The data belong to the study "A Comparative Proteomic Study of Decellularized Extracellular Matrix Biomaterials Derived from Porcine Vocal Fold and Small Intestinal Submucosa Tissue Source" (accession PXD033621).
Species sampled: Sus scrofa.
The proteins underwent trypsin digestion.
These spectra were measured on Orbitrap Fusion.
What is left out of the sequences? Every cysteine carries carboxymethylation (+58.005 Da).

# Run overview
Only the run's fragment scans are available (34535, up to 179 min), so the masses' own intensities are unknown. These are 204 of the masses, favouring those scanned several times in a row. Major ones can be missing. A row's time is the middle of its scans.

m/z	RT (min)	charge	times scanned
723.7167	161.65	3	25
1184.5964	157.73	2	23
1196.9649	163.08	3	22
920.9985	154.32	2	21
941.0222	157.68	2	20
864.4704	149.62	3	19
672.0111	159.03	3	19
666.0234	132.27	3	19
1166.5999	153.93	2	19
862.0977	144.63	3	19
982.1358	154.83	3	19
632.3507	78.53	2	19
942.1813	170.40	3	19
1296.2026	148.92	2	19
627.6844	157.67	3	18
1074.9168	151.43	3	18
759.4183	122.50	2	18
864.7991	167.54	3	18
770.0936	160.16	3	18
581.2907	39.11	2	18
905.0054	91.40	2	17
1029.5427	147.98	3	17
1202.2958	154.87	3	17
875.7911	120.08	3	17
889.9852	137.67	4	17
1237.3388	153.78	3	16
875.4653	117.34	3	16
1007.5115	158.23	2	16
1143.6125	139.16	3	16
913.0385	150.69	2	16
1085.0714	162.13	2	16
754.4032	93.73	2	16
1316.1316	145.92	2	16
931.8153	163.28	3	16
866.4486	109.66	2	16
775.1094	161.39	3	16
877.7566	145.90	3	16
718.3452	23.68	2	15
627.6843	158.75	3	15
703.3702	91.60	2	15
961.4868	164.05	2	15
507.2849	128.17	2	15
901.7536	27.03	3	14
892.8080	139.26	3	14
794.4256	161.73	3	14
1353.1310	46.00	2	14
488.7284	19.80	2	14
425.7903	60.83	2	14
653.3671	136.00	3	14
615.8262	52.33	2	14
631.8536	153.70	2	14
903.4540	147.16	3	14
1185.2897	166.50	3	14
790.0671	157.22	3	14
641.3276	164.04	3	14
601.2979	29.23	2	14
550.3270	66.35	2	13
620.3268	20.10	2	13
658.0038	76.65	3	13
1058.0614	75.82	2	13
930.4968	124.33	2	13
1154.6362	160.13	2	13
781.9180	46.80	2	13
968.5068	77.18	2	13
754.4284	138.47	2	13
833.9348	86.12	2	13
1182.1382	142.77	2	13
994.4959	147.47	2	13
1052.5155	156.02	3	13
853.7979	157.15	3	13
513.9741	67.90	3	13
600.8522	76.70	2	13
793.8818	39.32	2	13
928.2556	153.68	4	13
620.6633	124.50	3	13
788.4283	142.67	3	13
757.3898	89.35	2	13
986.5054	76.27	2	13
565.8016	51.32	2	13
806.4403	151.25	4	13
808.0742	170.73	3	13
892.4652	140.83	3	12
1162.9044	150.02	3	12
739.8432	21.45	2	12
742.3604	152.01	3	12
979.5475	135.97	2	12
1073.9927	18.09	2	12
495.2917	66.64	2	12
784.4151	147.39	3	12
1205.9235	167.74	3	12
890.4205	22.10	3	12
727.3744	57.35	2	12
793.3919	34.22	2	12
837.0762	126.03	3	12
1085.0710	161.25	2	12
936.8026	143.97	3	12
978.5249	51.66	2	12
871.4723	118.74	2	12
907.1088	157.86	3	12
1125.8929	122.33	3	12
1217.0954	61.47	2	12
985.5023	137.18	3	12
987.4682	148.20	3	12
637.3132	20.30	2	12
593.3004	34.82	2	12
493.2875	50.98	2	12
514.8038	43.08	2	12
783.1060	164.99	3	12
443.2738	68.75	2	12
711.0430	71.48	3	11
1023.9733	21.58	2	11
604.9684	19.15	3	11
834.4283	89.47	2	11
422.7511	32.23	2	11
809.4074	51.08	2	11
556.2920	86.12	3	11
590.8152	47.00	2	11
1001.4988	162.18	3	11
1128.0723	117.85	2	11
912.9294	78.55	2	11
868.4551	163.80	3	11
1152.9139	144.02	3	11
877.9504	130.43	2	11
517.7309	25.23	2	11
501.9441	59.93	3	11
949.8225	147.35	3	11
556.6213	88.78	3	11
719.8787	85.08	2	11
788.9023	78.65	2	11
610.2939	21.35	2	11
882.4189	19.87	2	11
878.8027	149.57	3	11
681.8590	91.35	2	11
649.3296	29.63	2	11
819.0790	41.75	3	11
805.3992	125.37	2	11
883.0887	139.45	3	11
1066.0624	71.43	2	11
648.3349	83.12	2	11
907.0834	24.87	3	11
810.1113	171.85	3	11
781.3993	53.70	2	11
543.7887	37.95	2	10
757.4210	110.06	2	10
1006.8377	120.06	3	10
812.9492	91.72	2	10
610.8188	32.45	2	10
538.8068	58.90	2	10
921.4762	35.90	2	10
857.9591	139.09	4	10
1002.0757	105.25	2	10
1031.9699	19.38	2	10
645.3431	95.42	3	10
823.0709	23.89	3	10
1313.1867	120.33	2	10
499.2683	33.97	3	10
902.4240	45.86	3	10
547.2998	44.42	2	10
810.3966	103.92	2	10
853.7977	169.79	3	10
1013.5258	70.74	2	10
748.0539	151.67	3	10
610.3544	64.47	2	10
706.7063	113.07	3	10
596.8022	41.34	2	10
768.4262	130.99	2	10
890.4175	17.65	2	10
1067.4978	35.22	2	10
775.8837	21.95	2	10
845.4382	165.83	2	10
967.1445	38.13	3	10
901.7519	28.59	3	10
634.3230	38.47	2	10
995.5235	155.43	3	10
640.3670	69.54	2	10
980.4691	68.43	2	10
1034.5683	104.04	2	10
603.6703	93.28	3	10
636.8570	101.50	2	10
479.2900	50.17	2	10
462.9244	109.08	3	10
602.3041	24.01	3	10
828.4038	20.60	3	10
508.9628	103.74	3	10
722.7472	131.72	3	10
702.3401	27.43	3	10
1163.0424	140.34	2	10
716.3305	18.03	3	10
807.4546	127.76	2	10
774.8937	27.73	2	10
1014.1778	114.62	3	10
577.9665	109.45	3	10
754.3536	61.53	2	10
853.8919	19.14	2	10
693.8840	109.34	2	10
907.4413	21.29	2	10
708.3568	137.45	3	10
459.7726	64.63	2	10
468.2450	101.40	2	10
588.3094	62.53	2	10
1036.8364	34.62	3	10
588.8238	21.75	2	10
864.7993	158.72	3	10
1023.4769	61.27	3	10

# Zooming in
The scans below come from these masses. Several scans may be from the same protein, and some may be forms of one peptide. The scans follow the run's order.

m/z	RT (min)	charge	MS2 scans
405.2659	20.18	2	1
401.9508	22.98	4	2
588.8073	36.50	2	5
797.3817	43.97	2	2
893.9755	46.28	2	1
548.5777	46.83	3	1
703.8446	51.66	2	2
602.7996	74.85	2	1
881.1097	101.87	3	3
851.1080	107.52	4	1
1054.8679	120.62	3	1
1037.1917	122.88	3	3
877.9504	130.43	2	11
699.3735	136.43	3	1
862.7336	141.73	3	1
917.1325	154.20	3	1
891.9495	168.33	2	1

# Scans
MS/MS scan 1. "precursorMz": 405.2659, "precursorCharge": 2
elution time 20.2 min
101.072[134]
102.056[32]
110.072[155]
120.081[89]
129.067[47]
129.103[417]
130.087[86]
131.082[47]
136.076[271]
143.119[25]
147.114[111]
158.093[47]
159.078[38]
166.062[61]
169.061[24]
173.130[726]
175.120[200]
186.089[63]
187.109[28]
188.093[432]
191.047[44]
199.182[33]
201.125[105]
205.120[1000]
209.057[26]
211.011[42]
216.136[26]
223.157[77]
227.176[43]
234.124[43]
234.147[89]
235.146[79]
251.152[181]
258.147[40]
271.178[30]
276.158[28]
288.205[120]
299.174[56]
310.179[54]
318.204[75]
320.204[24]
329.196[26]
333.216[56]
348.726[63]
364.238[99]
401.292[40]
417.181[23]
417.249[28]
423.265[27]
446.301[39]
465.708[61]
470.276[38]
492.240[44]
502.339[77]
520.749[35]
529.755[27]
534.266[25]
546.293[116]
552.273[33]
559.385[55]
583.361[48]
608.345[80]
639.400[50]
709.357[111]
Peptide call: LHIIVSK (confidence 0.99)
From: Collagen alpha-1(XIV) chain (A0A480NIR7)
Matched peaks:
- immonium H, 110.072
- y1-H2O, 129.103
- y1-NH3, 130.087
- y1, 147.114
- y2-H2O, 216.136
- a2, 223.157
- y2, 234.147
- b2, 251.152
- y3, 333.216
- y6²⁺, 348.726
- b3, 364.238
- y4, 446.301
- y5, 559.385

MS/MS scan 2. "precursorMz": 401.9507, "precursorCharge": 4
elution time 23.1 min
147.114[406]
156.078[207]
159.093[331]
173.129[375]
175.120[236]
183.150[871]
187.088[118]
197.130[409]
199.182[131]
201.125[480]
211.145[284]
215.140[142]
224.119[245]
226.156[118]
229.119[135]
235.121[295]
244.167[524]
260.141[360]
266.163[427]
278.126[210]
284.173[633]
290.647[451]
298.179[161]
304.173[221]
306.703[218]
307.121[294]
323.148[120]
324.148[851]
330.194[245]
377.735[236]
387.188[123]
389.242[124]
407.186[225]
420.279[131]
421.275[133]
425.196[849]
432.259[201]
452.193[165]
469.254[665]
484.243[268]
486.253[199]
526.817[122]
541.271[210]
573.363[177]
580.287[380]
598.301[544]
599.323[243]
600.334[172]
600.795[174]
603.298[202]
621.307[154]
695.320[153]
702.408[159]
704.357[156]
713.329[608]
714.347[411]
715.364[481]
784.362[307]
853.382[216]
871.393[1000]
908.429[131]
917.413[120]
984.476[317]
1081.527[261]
Peptide call: VTWHPLSADEGQHK (confidence 0.99)
From: Collagen alpha-1(XIV) chain (A0A480NIR7)
Matched peaks:
- y1, 147.114
- immonium W, 159.093
- a2, 173.129
- internal PL-CO, 183.150
- b2, 201.125
- internal PL, 211.145
- internal HP, 235.121
- y2-H2O, 266.163
- y2, 284.173
- y5-H2O²⁺, 290.647
- internal PLS, 298.179
- internal GQH, 323.148
- internal WH, 324.148
- internal LSAD, 387.188
- internal TWH-H2O, 407.186
- internal TWH, 425.196
- internal EGQH, 452.193
- y4, 469.254
- internal PLSAD, 484.243
- y10²⁺, 541.271
- y5-H2O, 580.287
- y5, 598.301
- y11-H2O²⁺, 600.795
- b5-H2O, 603.298
- y6-H2O, 695.320
- y6, 713.329
- y7, 784.362
- y8-H2O, 853.382
- y8, 871.393
- y9, 984.476
- y10, 1081.527

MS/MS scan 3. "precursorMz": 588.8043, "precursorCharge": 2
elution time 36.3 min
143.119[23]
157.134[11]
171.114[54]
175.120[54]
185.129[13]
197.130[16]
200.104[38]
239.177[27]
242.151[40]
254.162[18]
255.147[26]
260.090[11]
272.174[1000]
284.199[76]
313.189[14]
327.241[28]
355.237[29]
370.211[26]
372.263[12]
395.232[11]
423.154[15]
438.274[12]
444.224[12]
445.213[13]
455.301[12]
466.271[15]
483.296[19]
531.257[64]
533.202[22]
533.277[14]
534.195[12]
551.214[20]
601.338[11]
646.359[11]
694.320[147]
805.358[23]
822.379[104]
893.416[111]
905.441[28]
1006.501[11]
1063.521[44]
Peptide call: IGLAQYSGDPR (confidence 0.99)
From: Collagen alpha-1(XIV) chain (A0A480NIR7)
Matched peaks:
- a2, 143.119
- internal LA-CO, 157.134
- b2, 171.114
- y1, 175.120
- internal LA, 185.129
- internal AQ, 200.104
- internal GLA, 242.151
- y2-H2O, 254.162
- y2-NH3, 255.147
- internal SGD, 260.090
- y2, 272.174
- b3, 284.199
- internal LAQ, 313.189
- a4, 327.241
- b4, 355.237
- internal GLAQ, 370.211
- internal YSGD, 423.154
- y4, 444.224
- a5, 455.301
- b5-NH3, 466.271
- b5, 483.296
- y5, 531.257
- b6, 646.359
- y6, 694.320
- y7-NH3, 805.358
- y7, 822.379
- y8, 893.416
- b9, 905.441
- y9, 1006.501
- y10, 1063.521

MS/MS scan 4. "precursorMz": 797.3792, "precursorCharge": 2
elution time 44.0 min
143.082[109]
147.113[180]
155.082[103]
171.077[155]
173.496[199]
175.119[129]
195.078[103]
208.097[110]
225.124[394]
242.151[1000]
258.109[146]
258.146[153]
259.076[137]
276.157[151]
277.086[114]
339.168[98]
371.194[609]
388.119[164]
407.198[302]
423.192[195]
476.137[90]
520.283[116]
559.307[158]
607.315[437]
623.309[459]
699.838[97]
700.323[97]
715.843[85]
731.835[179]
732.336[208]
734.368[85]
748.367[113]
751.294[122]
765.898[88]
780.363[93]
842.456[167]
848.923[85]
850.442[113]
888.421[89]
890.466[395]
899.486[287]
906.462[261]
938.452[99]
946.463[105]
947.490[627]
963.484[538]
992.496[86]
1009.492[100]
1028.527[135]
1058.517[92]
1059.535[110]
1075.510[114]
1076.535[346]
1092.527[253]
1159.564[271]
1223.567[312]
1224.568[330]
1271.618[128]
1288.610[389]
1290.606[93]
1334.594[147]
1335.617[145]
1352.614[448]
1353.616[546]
Peptide call: LQEM[Oxidation]EGPSVSIMEK (confidence 0.95)
From: Collagen alpha-1(XIV) chain (A0A480NIR7)
Matched peaks:
- y1, 147.113
- internal GP, 155.082
- b2-NH3, 225.124
- b2, 242.151
- internal QE, 258.109
- y2-H2O, 258.146
- internal EM[Oxidation]-H2O, 259.076
- y2, 276.157
- internal EM[Oxidation], 277.086
- b3, 371.194
- y3, 407.198
- y4, 520.283
- y5, 607.315
- y13-H2O²⁺, 731.835
- y13-H2O²⁺ iso1, 732.336
- y8, 890.466
- y9, 947.490
- y10-H2O, 1058.517
- y10, 1076.535
- y11-CH4SO, 1159.564
- y11, 1223.567
- y11 iso1, 1224.568
- y12-CH4SO, 1288.610
- y12-H2O, 1334.594
- y12, 1352.614
- y12 iso1, 1353.616

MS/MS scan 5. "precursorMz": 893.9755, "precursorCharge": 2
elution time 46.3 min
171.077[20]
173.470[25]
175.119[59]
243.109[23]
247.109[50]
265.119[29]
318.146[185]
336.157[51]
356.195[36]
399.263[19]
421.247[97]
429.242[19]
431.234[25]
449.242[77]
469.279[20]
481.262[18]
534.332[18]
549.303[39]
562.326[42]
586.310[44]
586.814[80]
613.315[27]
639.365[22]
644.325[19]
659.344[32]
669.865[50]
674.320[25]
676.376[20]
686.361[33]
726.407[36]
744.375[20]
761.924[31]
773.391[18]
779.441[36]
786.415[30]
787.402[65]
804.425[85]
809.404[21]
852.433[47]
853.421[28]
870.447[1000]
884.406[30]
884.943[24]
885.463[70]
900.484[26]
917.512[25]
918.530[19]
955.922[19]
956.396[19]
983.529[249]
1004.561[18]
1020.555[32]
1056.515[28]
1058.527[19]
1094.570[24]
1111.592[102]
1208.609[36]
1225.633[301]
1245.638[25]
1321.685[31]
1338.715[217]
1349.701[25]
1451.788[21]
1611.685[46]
Peptide call: YTAILNQIPSHSSSIR (confidence 0.99)
From: Collagen alpha-1(XIV) chain (A0A480NIR7)
Matched peaks:
- y1, 175.119
- internal NQ, 243.109
- b2-H2O, 247.109
- b2, 265.119
- b3-H2O, 318.146
- b3, 336.157
- internal LNQ, 356.195
- internal TAIL, 399.263
- a4, 421.247
- b4-H2O, 431.234
- b4, 449.242
- internal ILNQ, 469.279
- a5, 534.332
- y5, 549.303
- b5, 562.326
- y11²⁺, 613.315
- b6-NH3, 659.344
- y12²⁺, 669.865
- b6, 676.376
- y6, 686.361
- y13²⁺, 726.407
- y14²⁺, 761.924
- y7, 773.391
- b7-H2O, 786.415
- b7-NH3, 787.402
- b7, 804.425
- y8-H2O, 852.433
- y8-NH3, 853.421
- y8, 870.447
- parent-NH3²⁺, 885.463
- b8-NH3, 900.484
- b8, 917.512
- y9, 983.529
- y10-NH3, 1094.570
- y10, 1111.592
- y11-NH3, 1208.609
- y11, 1225.633
- y12-NH3, 1321.685
- y12, 1338.715
- y13, 1451.788

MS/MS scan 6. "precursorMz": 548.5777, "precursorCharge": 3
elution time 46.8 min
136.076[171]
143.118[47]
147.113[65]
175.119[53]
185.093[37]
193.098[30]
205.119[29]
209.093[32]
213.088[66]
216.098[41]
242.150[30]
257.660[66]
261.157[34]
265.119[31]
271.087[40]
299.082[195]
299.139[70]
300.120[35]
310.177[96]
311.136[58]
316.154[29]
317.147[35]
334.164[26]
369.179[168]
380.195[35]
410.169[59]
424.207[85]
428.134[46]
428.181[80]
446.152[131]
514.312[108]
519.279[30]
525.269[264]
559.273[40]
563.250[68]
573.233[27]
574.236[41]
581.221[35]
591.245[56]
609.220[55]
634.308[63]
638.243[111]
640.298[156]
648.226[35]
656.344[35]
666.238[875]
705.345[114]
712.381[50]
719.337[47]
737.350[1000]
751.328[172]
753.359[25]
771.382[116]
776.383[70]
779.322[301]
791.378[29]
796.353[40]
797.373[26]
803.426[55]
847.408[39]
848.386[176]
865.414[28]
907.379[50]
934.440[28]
Peptide call: HCFYGLQPDSQYK (confidence 0.99)
From: Collagen alpha-1(XIV) chain (A0A480NIR7)
Matched peaks:
- immonium Y, 136.076
- y1, 147.113
- internal PD-CO, 185.093
- internal PD, 213.088
- internal SQ, 216.098
- internal LQ, 242.150
- a2, 271.087
- b2, 299.082
- internal PDS, 300.120
- y2, 310.177
- y6²⁺, 369.179
- y7-H2O²⁺, 424.207
- internal QPDS, 428.181
- b3, 446.152
- y4, 525.269
- a4, 581.221
- internal PDSQY, 591.245
- b4, 609.220
- a5, 638.243
- y5, 640.298
- b5-H2O, 648.226
- b5, 666.238
- y6-H2O, 719.337
- y6, 737.350
- a6, 751.328
- b6, 779.322
- y7-NH3, 848.386
- y7, 865.414
- b7, 907.379

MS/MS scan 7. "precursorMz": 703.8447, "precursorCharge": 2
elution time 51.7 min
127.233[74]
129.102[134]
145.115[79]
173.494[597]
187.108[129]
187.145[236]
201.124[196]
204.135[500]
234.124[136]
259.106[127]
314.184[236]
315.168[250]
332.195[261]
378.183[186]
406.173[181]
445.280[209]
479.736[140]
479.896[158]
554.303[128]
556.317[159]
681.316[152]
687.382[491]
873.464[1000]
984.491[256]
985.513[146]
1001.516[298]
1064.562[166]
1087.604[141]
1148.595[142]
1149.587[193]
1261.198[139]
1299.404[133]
Peptide call: GSNFQWNQLQGK (confidence 0.99)
From: Serotransferrin (TF, P09571)
Matched peaks:
- y1-H2O, 129.102
- y2-NH3, 187.108
- y2, 204.135
- b3, 259.106
- y3-H2O, 314.184
- y3-NH3, 315.168
- y3, 332.195
- a4, 378.183
- b4, 406.173
- y4, 445.280
- y5-NH3, 556.317
- y6, 687.382
- y7, 873.464
- y8-NH3, 984.491
- y8, 1001.516
- y9, 1148.595

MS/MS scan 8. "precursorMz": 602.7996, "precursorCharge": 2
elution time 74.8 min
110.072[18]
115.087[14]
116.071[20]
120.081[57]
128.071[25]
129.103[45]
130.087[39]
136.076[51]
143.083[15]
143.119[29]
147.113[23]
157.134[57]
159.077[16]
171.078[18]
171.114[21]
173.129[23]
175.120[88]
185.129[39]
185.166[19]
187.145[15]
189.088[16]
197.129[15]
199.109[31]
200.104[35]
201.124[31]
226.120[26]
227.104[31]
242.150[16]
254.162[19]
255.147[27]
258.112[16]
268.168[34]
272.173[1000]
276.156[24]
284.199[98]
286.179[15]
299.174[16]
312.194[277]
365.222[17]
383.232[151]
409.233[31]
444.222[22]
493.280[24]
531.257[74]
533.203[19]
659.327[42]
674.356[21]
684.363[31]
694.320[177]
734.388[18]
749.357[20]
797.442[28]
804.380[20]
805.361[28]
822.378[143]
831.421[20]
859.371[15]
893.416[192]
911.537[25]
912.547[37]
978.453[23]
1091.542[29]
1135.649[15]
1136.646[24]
Against scan 3, the neutral mass is about 27.99 Da heavier. The peaks in common include that scan's y1, y2, y4, y5, y6, y7 and y8. Moved by the same mass: that scan's b2 to 199.109, b3 to 312.194, b4 to 383.232, b6 to 674.356.
Peptide call: [Formyl]-IGLAQYSGDPR (confidence 0.85)
From: Collagen alpha-1(XIV) chain (A0A480NIR7)
Matched peaks:
- immonium Y, 136.076
- internal LA-CO, 157.134
- a2, 171.114
- y1, 175.120
- internal LA, 185.129
- b2, 199.109
- internal AQ, 200.104
- internal GLA, 242.150
- y2-H2O, 254.162
- y2-NH3, 255.147
- y2, 272.173
- a3, 284.199
- b3, 312.194
- b4-H2O, 365.222
- b4, 383.232
- y4, 444.222
- b5-H2O, 493.280
- y5, 531.257
- b6, 674.356
- y6, 694.320
- y7, 822.378
- y8, 893.416

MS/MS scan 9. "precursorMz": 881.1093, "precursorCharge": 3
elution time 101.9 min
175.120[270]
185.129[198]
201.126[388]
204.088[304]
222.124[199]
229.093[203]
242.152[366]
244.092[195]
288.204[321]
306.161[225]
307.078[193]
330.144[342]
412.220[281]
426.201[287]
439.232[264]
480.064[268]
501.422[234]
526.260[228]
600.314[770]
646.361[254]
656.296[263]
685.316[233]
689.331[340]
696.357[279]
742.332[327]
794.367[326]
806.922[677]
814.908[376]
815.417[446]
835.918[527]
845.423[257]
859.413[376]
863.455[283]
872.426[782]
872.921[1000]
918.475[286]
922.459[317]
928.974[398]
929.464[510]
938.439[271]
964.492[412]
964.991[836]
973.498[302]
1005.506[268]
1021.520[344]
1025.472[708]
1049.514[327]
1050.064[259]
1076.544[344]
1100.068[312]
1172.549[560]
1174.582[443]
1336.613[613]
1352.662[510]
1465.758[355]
Peptide call: GGNTLTGLALN[Deamidated]YIFENSFKPEAGAR (confidence 0.98)
From: Collagen alpha-1(XIV) chain (A0A480NIR7)
Matched peaks:
- y1, 175.120
- b3, 229.093
- internal GLA, 242.152
- b4, 330.144
- b5-NH3, 426.201
- b6-H2O, 526.260
- y6, 600.314
- b8-H2O, 696.357
- y14²⁺, 814.908
- y14²⁺ iso1, 815.417
- y15²⁺, 872.426
- y15²⁺ iso1, 872.921
- y16²⁺, 928.974
- y17²⁺, 964.492
- y17²⁺ iso1, 964.991
- b19²⁺, 1021.520
- y19²⁺, 1049.514
- y10, 1076.544
- y20²⁺, 1100.068
- y12, 1352.662
- y13, 1465.758

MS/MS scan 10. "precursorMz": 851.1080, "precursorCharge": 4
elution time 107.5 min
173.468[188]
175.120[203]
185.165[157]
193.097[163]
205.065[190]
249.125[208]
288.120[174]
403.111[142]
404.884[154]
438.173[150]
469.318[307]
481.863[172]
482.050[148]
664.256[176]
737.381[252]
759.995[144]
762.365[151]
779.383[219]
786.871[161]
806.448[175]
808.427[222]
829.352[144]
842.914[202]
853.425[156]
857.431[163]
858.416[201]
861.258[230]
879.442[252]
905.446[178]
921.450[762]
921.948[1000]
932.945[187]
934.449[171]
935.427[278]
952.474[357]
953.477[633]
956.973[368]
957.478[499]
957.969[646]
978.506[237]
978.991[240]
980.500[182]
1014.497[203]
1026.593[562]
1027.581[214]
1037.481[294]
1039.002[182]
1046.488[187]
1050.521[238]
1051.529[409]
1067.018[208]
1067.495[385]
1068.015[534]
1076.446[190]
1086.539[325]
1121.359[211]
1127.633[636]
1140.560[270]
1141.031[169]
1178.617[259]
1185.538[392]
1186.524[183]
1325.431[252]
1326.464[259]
Peptide call: CACSNHEPYFGYAGAFNCLKEDAGDVAFVK with an M+1 precursor (confidence 0.35); else CACSNHEPYFGYAGAFN[Deamidated]CLKEDAGDVAFVK (confidence 0.10)
From: Serotransferrin (TF, P09571), if the peptide is right
Matched peaks for the leading candidate:
- a2, 205.065
- y8, 806.448
- y15²⁺, 857.431
- b7, 861.258
- y9, 921.450
- y18²⁺, 956.973
- y18²⁺ iso1, 957.478
- y10, 1050.521
- y10 iso1, 1051.529
- y20²⁺, 1067.018
- b9, 1121.359
- y21²⁺, 1140.560
- y11, 1178.617
- b11, 1325.431

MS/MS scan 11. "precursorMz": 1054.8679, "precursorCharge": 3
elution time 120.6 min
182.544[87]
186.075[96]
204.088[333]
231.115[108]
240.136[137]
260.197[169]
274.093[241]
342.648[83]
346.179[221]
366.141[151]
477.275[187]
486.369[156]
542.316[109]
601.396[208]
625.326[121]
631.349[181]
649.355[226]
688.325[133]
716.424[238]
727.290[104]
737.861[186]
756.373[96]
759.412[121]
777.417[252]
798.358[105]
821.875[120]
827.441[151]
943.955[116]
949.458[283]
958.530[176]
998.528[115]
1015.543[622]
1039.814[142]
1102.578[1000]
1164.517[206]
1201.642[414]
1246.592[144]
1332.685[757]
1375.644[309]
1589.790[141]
Peptide call: VTYLTAQGDPAEEVVGTVMVSGNQN[Deamidated]DLLLK (confidence 0.98)
From: Collagen alpha-1(XIV) chain (A0A480NIR7)
Matched peaks:
- internal VM, 231.115
- y2, 260.197
- b3-H2O, 346.179
- b4, 477.275
- y4, 486.369
- y5, 601.396
- b6-H2O, 631.349
- b6, 649.355
- y6, 716.424
- b7-H2O, 759.412
- b7, 777.417
- y7-NH3, 827.441
- b9, 949.458
- y8, 958.530
- y9-NH3, 998.528
- y9, 1015.543
- y10, 1102.578
- y11, 1201.642
- b12, 1246.592
- y12, 1332.685
- b13, 1375.644
- y15, 1589.790

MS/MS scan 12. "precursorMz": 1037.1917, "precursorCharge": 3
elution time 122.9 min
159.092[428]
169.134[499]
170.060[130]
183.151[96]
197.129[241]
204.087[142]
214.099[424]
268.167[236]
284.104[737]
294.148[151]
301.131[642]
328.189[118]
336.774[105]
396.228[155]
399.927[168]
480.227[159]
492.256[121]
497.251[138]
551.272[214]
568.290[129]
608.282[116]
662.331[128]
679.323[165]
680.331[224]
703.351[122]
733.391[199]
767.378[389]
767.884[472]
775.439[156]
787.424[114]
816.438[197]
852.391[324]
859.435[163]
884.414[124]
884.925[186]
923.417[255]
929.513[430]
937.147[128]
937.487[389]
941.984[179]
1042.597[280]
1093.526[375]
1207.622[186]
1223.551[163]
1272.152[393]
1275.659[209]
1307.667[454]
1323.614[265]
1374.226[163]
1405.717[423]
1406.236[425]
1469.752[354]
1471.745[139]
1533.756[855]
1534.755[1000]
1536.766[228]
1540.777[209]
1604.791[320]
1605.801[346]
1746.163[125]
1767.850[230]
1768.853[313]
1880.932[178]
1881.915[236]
Peptide call: WNPVAGASGYLILYAPLTEGLAGDEKEM[Oxidation]K (confidence 0.99)
From: Collagen alpha-1(XIV) chain (A0A480NIR7)
Matched peaks:
- immonium W, 159.092
- internal PVA, 268.167
- b2-NH3, 284.104
- y2, 294.148
- b2, 301.131
- internal PVAGA, 396.228
- b4-NH3, 480.227
- b4, 497.251
- b5, 568.290
- b6-NH3, 608.282
- b7-NH3, 679.323
- y5, 680.331
- y14²⁺, 767.378
- y14²⁺ iso1, 767.884
- y7, 852.391
- y8, 923.417
- y27³⁺, 937.147
- y27³⁺ iso1, 937.487
- y10, 1093.526
- y22²⁺, 1207.622
- y12, 1323.614
- y14-CH4SO, 1469.752
- y14, 1533.756
- y14 iso1, 1534.755
- y15, 1604.791
- y15 iso1, 1605.801
- y16, 1767.850
- y16 iso1, 1768.853
- y17, 1880.932

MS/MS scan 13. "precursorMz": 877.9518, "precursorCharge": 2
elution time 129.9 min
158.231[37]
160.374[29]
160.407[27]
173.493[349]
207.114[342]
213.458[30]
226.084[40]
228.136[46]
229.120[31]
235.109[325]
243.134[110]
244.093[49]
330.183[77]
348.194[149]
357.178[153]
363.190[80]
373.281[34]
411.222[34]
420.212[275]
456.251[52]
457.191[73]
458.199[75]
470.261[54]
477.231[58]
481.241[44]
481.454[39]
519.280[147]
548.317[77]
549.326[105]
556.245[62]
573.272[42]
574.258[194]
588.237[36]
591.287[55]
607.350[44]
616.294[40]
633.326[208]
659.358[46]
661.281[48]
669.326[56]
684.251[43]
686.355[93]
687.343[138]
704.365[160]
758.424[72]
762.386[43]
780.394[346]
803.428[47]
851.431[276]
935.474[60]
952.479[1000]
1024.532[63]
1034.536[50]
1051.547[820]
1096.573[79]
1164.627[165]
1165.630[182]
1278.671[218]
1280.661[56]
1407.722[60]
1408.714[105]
Peptide call: SFLENLVTAFNVGSEK (confidence 0.99)
From: Collagen alpha-1(XIV) chain (A0A480NIR7)
Matched peaks:
- a2, 207.114
- internal EN-H2O, 226.084
- internal NL, 228.136
- b2, 235.109
- internal LE, 243.134
- internal EN, 244.093
- b3-H2O, 330.183
- b3, 348.194
- internal LEN, 357.178
- y3, 363.190
- y4, 420.212
- internal ENLV, 456.251
- internal LENL, 470.261
- y5, 519.280
- b5-H2O, 573.272
- b5-NH3, 574.258
- y6-NH3, 616.294
- y6, 633.326
- b6-H2O, 686.355
- b6-NH3, 687.343
- b6, 704.365
- y7-H2O, 762.386
- y7, 780.394
- b7, 803.428
- y8, 851.431
- y9, 952.479
- y10, 1051.547
- y11, 1164.627
- y11 iso1, 1165.630
- y12, 1278.671
- y13, 1407.722

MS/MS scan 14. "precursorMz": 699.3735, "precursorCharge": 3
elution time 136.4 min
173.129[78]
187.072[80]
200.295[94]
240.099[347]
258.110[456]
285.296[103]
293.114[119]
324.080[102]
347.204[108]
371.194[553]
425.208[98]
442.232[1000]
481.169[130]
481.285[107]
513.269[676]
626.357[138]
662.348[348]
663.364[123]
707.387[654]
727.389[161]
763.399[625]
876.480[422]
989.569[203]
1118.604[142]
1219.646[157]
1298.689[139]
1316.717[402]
Peptide call: [Formyl]-ASALAAIGPPTELLTSEVTAR (confidence 0.85)
From: Collagen alpha-1(XIV) chain (A0A480NIR7)
Matched peaks:
- b2, 187.072
- b3-H2O, 240.099
- b3, 258.110
- y3, 347.204
- b4, 371.194
- internal PPTE, 425.208
- b5, 442.232
- b6, 513.269
- b7, 626.357
- y6, 662.348
- y13²⁺, 707.387
- y14-NH3²⁺, 727.389
- y7, 763.399
- y8, 876.480
- y9, 989.569
- y10, 1118.604
- y11, 1219.646
- y12-H2O, 1298.689
- y12, 1316.717

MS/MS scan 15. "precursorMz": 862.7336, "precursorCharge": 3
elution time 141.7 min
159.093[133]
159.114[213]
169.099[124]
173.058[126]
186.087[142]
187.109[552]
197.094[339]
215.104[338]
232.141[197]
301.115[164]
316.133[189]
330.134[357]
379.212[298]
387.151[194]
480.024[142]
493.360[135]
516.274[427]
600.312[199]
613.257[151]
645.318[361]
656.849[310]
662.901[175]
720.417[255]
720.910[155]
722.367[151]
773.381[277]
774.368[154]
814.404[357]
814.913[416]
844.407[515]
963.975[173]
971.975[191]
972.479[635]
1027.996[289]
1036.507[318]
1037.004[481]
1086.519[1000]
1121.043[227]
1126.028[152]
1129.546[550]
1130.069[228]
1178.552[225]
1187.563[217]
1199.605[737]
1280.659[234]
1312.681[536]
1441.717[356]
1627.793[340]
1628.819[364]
Peptide call: [Formyl]-SVDGQEDSIWELLNQAQEHFGR (confidence 0.85)
From: Serotransferrin (TF, P09571)
Matched peaks:
- immonium W, 159.093
- internal DG, 173.058
- internal GQ, 186.087
- a2, 187.109
- b2-H2O, 197.094
- b2, 215.104
- y2, 232.141
- internal DGQ, 301.115
- internal WE, 316.133
- b3, 330.134
- y3, 379.212
- b4, 387.151
- y4, 516.274
- y10²⁺, 600.312
- y5, 645.318
- y11²⁺, 656.849
- y6, 773.381
- y13²⁺, 814.404
- y7, 844.407
- y16²⁺, 971.975
- y8, 972.479
- y17-NH3²⁺, 1027.996
- y17²⁺, 1036.507
- y17²⁺ iso1, 1037.004
- y9, 1086.519
- y10, 1199.605
- y11, 1312.681
- y12, 1441.717
- y13, 1627.793

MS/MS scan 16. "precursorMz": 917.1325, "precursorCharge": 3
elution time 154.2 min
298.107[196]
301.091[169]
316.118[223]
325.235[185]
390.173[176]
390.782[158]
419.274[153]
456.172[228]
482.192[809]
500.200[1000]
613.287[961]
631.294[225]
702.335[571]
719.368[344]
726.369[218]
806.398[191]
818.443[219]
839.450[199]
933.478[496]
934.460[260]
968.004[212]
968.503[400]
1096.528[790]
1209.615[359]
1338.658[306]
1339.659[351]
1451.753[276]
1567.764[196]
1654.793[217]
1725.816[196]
Peptide call: [Formyl]-GTETTLALPIASDLELYDVTENSLR (confidence 0.40)
From: Collagen alpha-1(XIV) chain (A0A480NIR7), if the peptide is right
Matched peaks:
- b3-H2O, 298.107
- b3, 316.118
- b5-H2O, 500.200
- b6-H2O, 613.287
- b6, 631.294
- b7, 702.335
- y6, 719.368
- y12²⁺, 726.369
- y7, 818.443
- y8, 933.478
- y17²⁺, 968.004
- y17²⁺ iso1, 968.503
- y9, 1096.528
- y10, 1209.615
- y11, 1338.658
- y11 iso1, 1339.659
- y12, 1451.753

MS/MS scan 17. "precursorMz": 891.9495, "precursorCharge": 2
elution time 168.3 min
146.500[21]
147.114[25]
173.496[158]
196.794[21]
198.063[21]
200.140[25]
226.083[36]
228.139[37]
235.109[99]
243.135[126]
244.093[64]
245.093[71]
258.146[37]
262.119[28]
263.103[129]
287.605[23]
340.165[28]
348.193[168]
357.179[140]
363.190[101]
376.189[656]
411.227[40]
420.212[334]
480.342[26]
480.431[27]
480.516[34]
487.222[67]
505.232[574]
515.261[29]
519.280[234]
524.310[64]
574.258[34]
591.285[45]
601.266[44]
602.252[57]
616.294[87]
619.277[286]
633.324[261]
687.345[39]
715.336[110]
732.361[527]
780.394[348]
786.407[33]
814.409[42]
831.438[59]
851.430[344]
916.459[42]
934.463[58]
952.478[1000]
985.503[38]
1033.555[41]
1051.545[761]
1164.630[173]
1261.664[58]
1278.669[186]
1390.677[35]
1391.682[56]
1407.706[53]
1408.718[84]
Compared with scan 13, this peptide measures about 28.00 Da heavier. Recurring here: scan 13's y5, y6, y7, y8, y9, y10, y11 and y12. Moved by the same mass: scan 13's b2 to 263.103, b3 to 376.189, b6 to 732.361.
Peptide call: [Formyl]-SFLENLVTAFNVGSEK (confidence 0.75); else S[Formyl]FLENLVTAFNVGSEK (confidence 0.15)
From: Collagen alpha-1(XIV) chain (A0A480NIR7)
Matched peaks for the leading candidate:
- y1, 147.114
- internal EN-H2O, 226.083
- a2, 235.109
- internal LE, 243.135
- internal EN, 244.093
- b2-H2O, 245.093
- y2-H2O, 258.146
- internal FN, 262.119
- b2, 263.103
- a3, 348.193
- internal LEN, 357.179
- y3, 363.190
- b3, 376.189
- y4, 420.212
- b4-H2O, 487.222
- b4, 505.232
- y5, 519.280
- a5, 591.285
- b5-H2O, 601.266
- b5-NH3, 602.252
- y6-NH3, 616.294
- b5, 619.277
- y6, 633.324
- b6-NH3, 715.336
- b6, 732.361
- y7, 780.394
- b7-NH3, 814.409
- y8, 851.430
- y9-H2O, 934.463
- y9, 952.478
- b9-H2O, 985.503
- y10, 1051.545
- y11, 1164.630
- y12, 1278.669

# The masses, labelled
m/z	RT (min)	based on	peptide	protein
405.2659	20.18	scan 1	LHIIVSK	Collagen alpha-1(XIV) chain (A0A480NIR7)
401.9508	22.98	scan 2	VTWHPLSADEGQHK	Collagen alpha-1(XIV) chain (A0A480NIR7)
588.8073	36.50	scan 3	IGLAQYSGDPR	Collagen alpha-1(XIV) chain (A0A480NIR7)
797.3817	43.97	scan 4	LQEM[Oxidation]EGPSVSIMEK	Collagen alpha-1(XIV) chain (A0A480NIR7)
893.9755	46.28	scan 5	YTAILNQIPSHSSSIR	Collagen alpha-1(XIV) chain (A0A480NIR7)
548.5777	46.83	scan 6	HCFYGLQPDSQYK	Collagen alpha-1(XIV) chain (A0A480NIR7)
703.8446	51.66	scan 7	GSNFQWNQLQGK	TF
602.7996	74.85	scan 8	[Formyl]-IGLAQYSGDPR	Collagen alpha-1(XIV) chain (A0A480NIR7)
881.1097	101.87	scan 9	GGNTLTGLALN[Deamidated]YIFENSFKPEAGAR	Collagen alpha-1(XIV) chain (A0A480NIR7)
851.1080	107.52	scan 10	CACSNHEPYFGYAGAFNCLKEDAGDVAFVK with an M+1 precursor (only a guess)	TF, if the peptide is right
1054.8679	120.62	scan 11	VTYLTAQGDPAEEVVGTVMVSGNQN[Deamidated]DLLLK	Collagen alpha-1(XIV) chain (A0A480NIR7)
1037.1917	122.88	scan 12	WNPVAGASGYLILYAPLTEGLAGDEKEM[Oxidation]K	Collagen alpha-1(XIV) chain (A0A480NIR7)
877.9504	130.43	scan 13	SFLENLVTAFNVGSEK	Collagen alpha-1(XIV) chain (A0A480NIR7)
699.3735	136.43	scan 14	[Formyl]-ASALAAIGPPTELLTSEVTAR	Collagen alpha-1(XIV) chain (A0A480NIR7)
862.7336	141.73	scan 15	[Formyl]-SVDGQEDSIWELLNQAQEHFGR	TF
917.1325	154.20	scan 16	[Formyl]-GTETTLALPIASDLELYDVTENSLR (only a guess)	Collagen alpha-1(XIV) chain (A0A480NIR7), if the peptide is right
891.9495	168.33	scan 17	[Formyl]-SFLENLVTAFNVGSEK (site uncertain)	Collagen alpha-1(XIV) chain (A0A480NIR7)

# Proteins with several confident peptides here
- Scans 1, 2, 3, 4, 5, 6, 8, 9, 11, 12, 13, 14 and 17: 11 peptides of Collagen alpha-1(XIV) chain (A0A480NIR7). These scans cover residues 179-194, 197-207, 232-256, 347-367, 463-491, 642-655, 767-796, 972-984, 991-1004, 1360-1366 and 1635-1650 of its 1796 residues. Scan 16 may belong here too.
- Scans 7 and 15: 2 peptides of Serotransferrin (TF, P09571). These scans cover residues 103-114 and 259-280 of its 696 residues. Scan 10 may belong here too.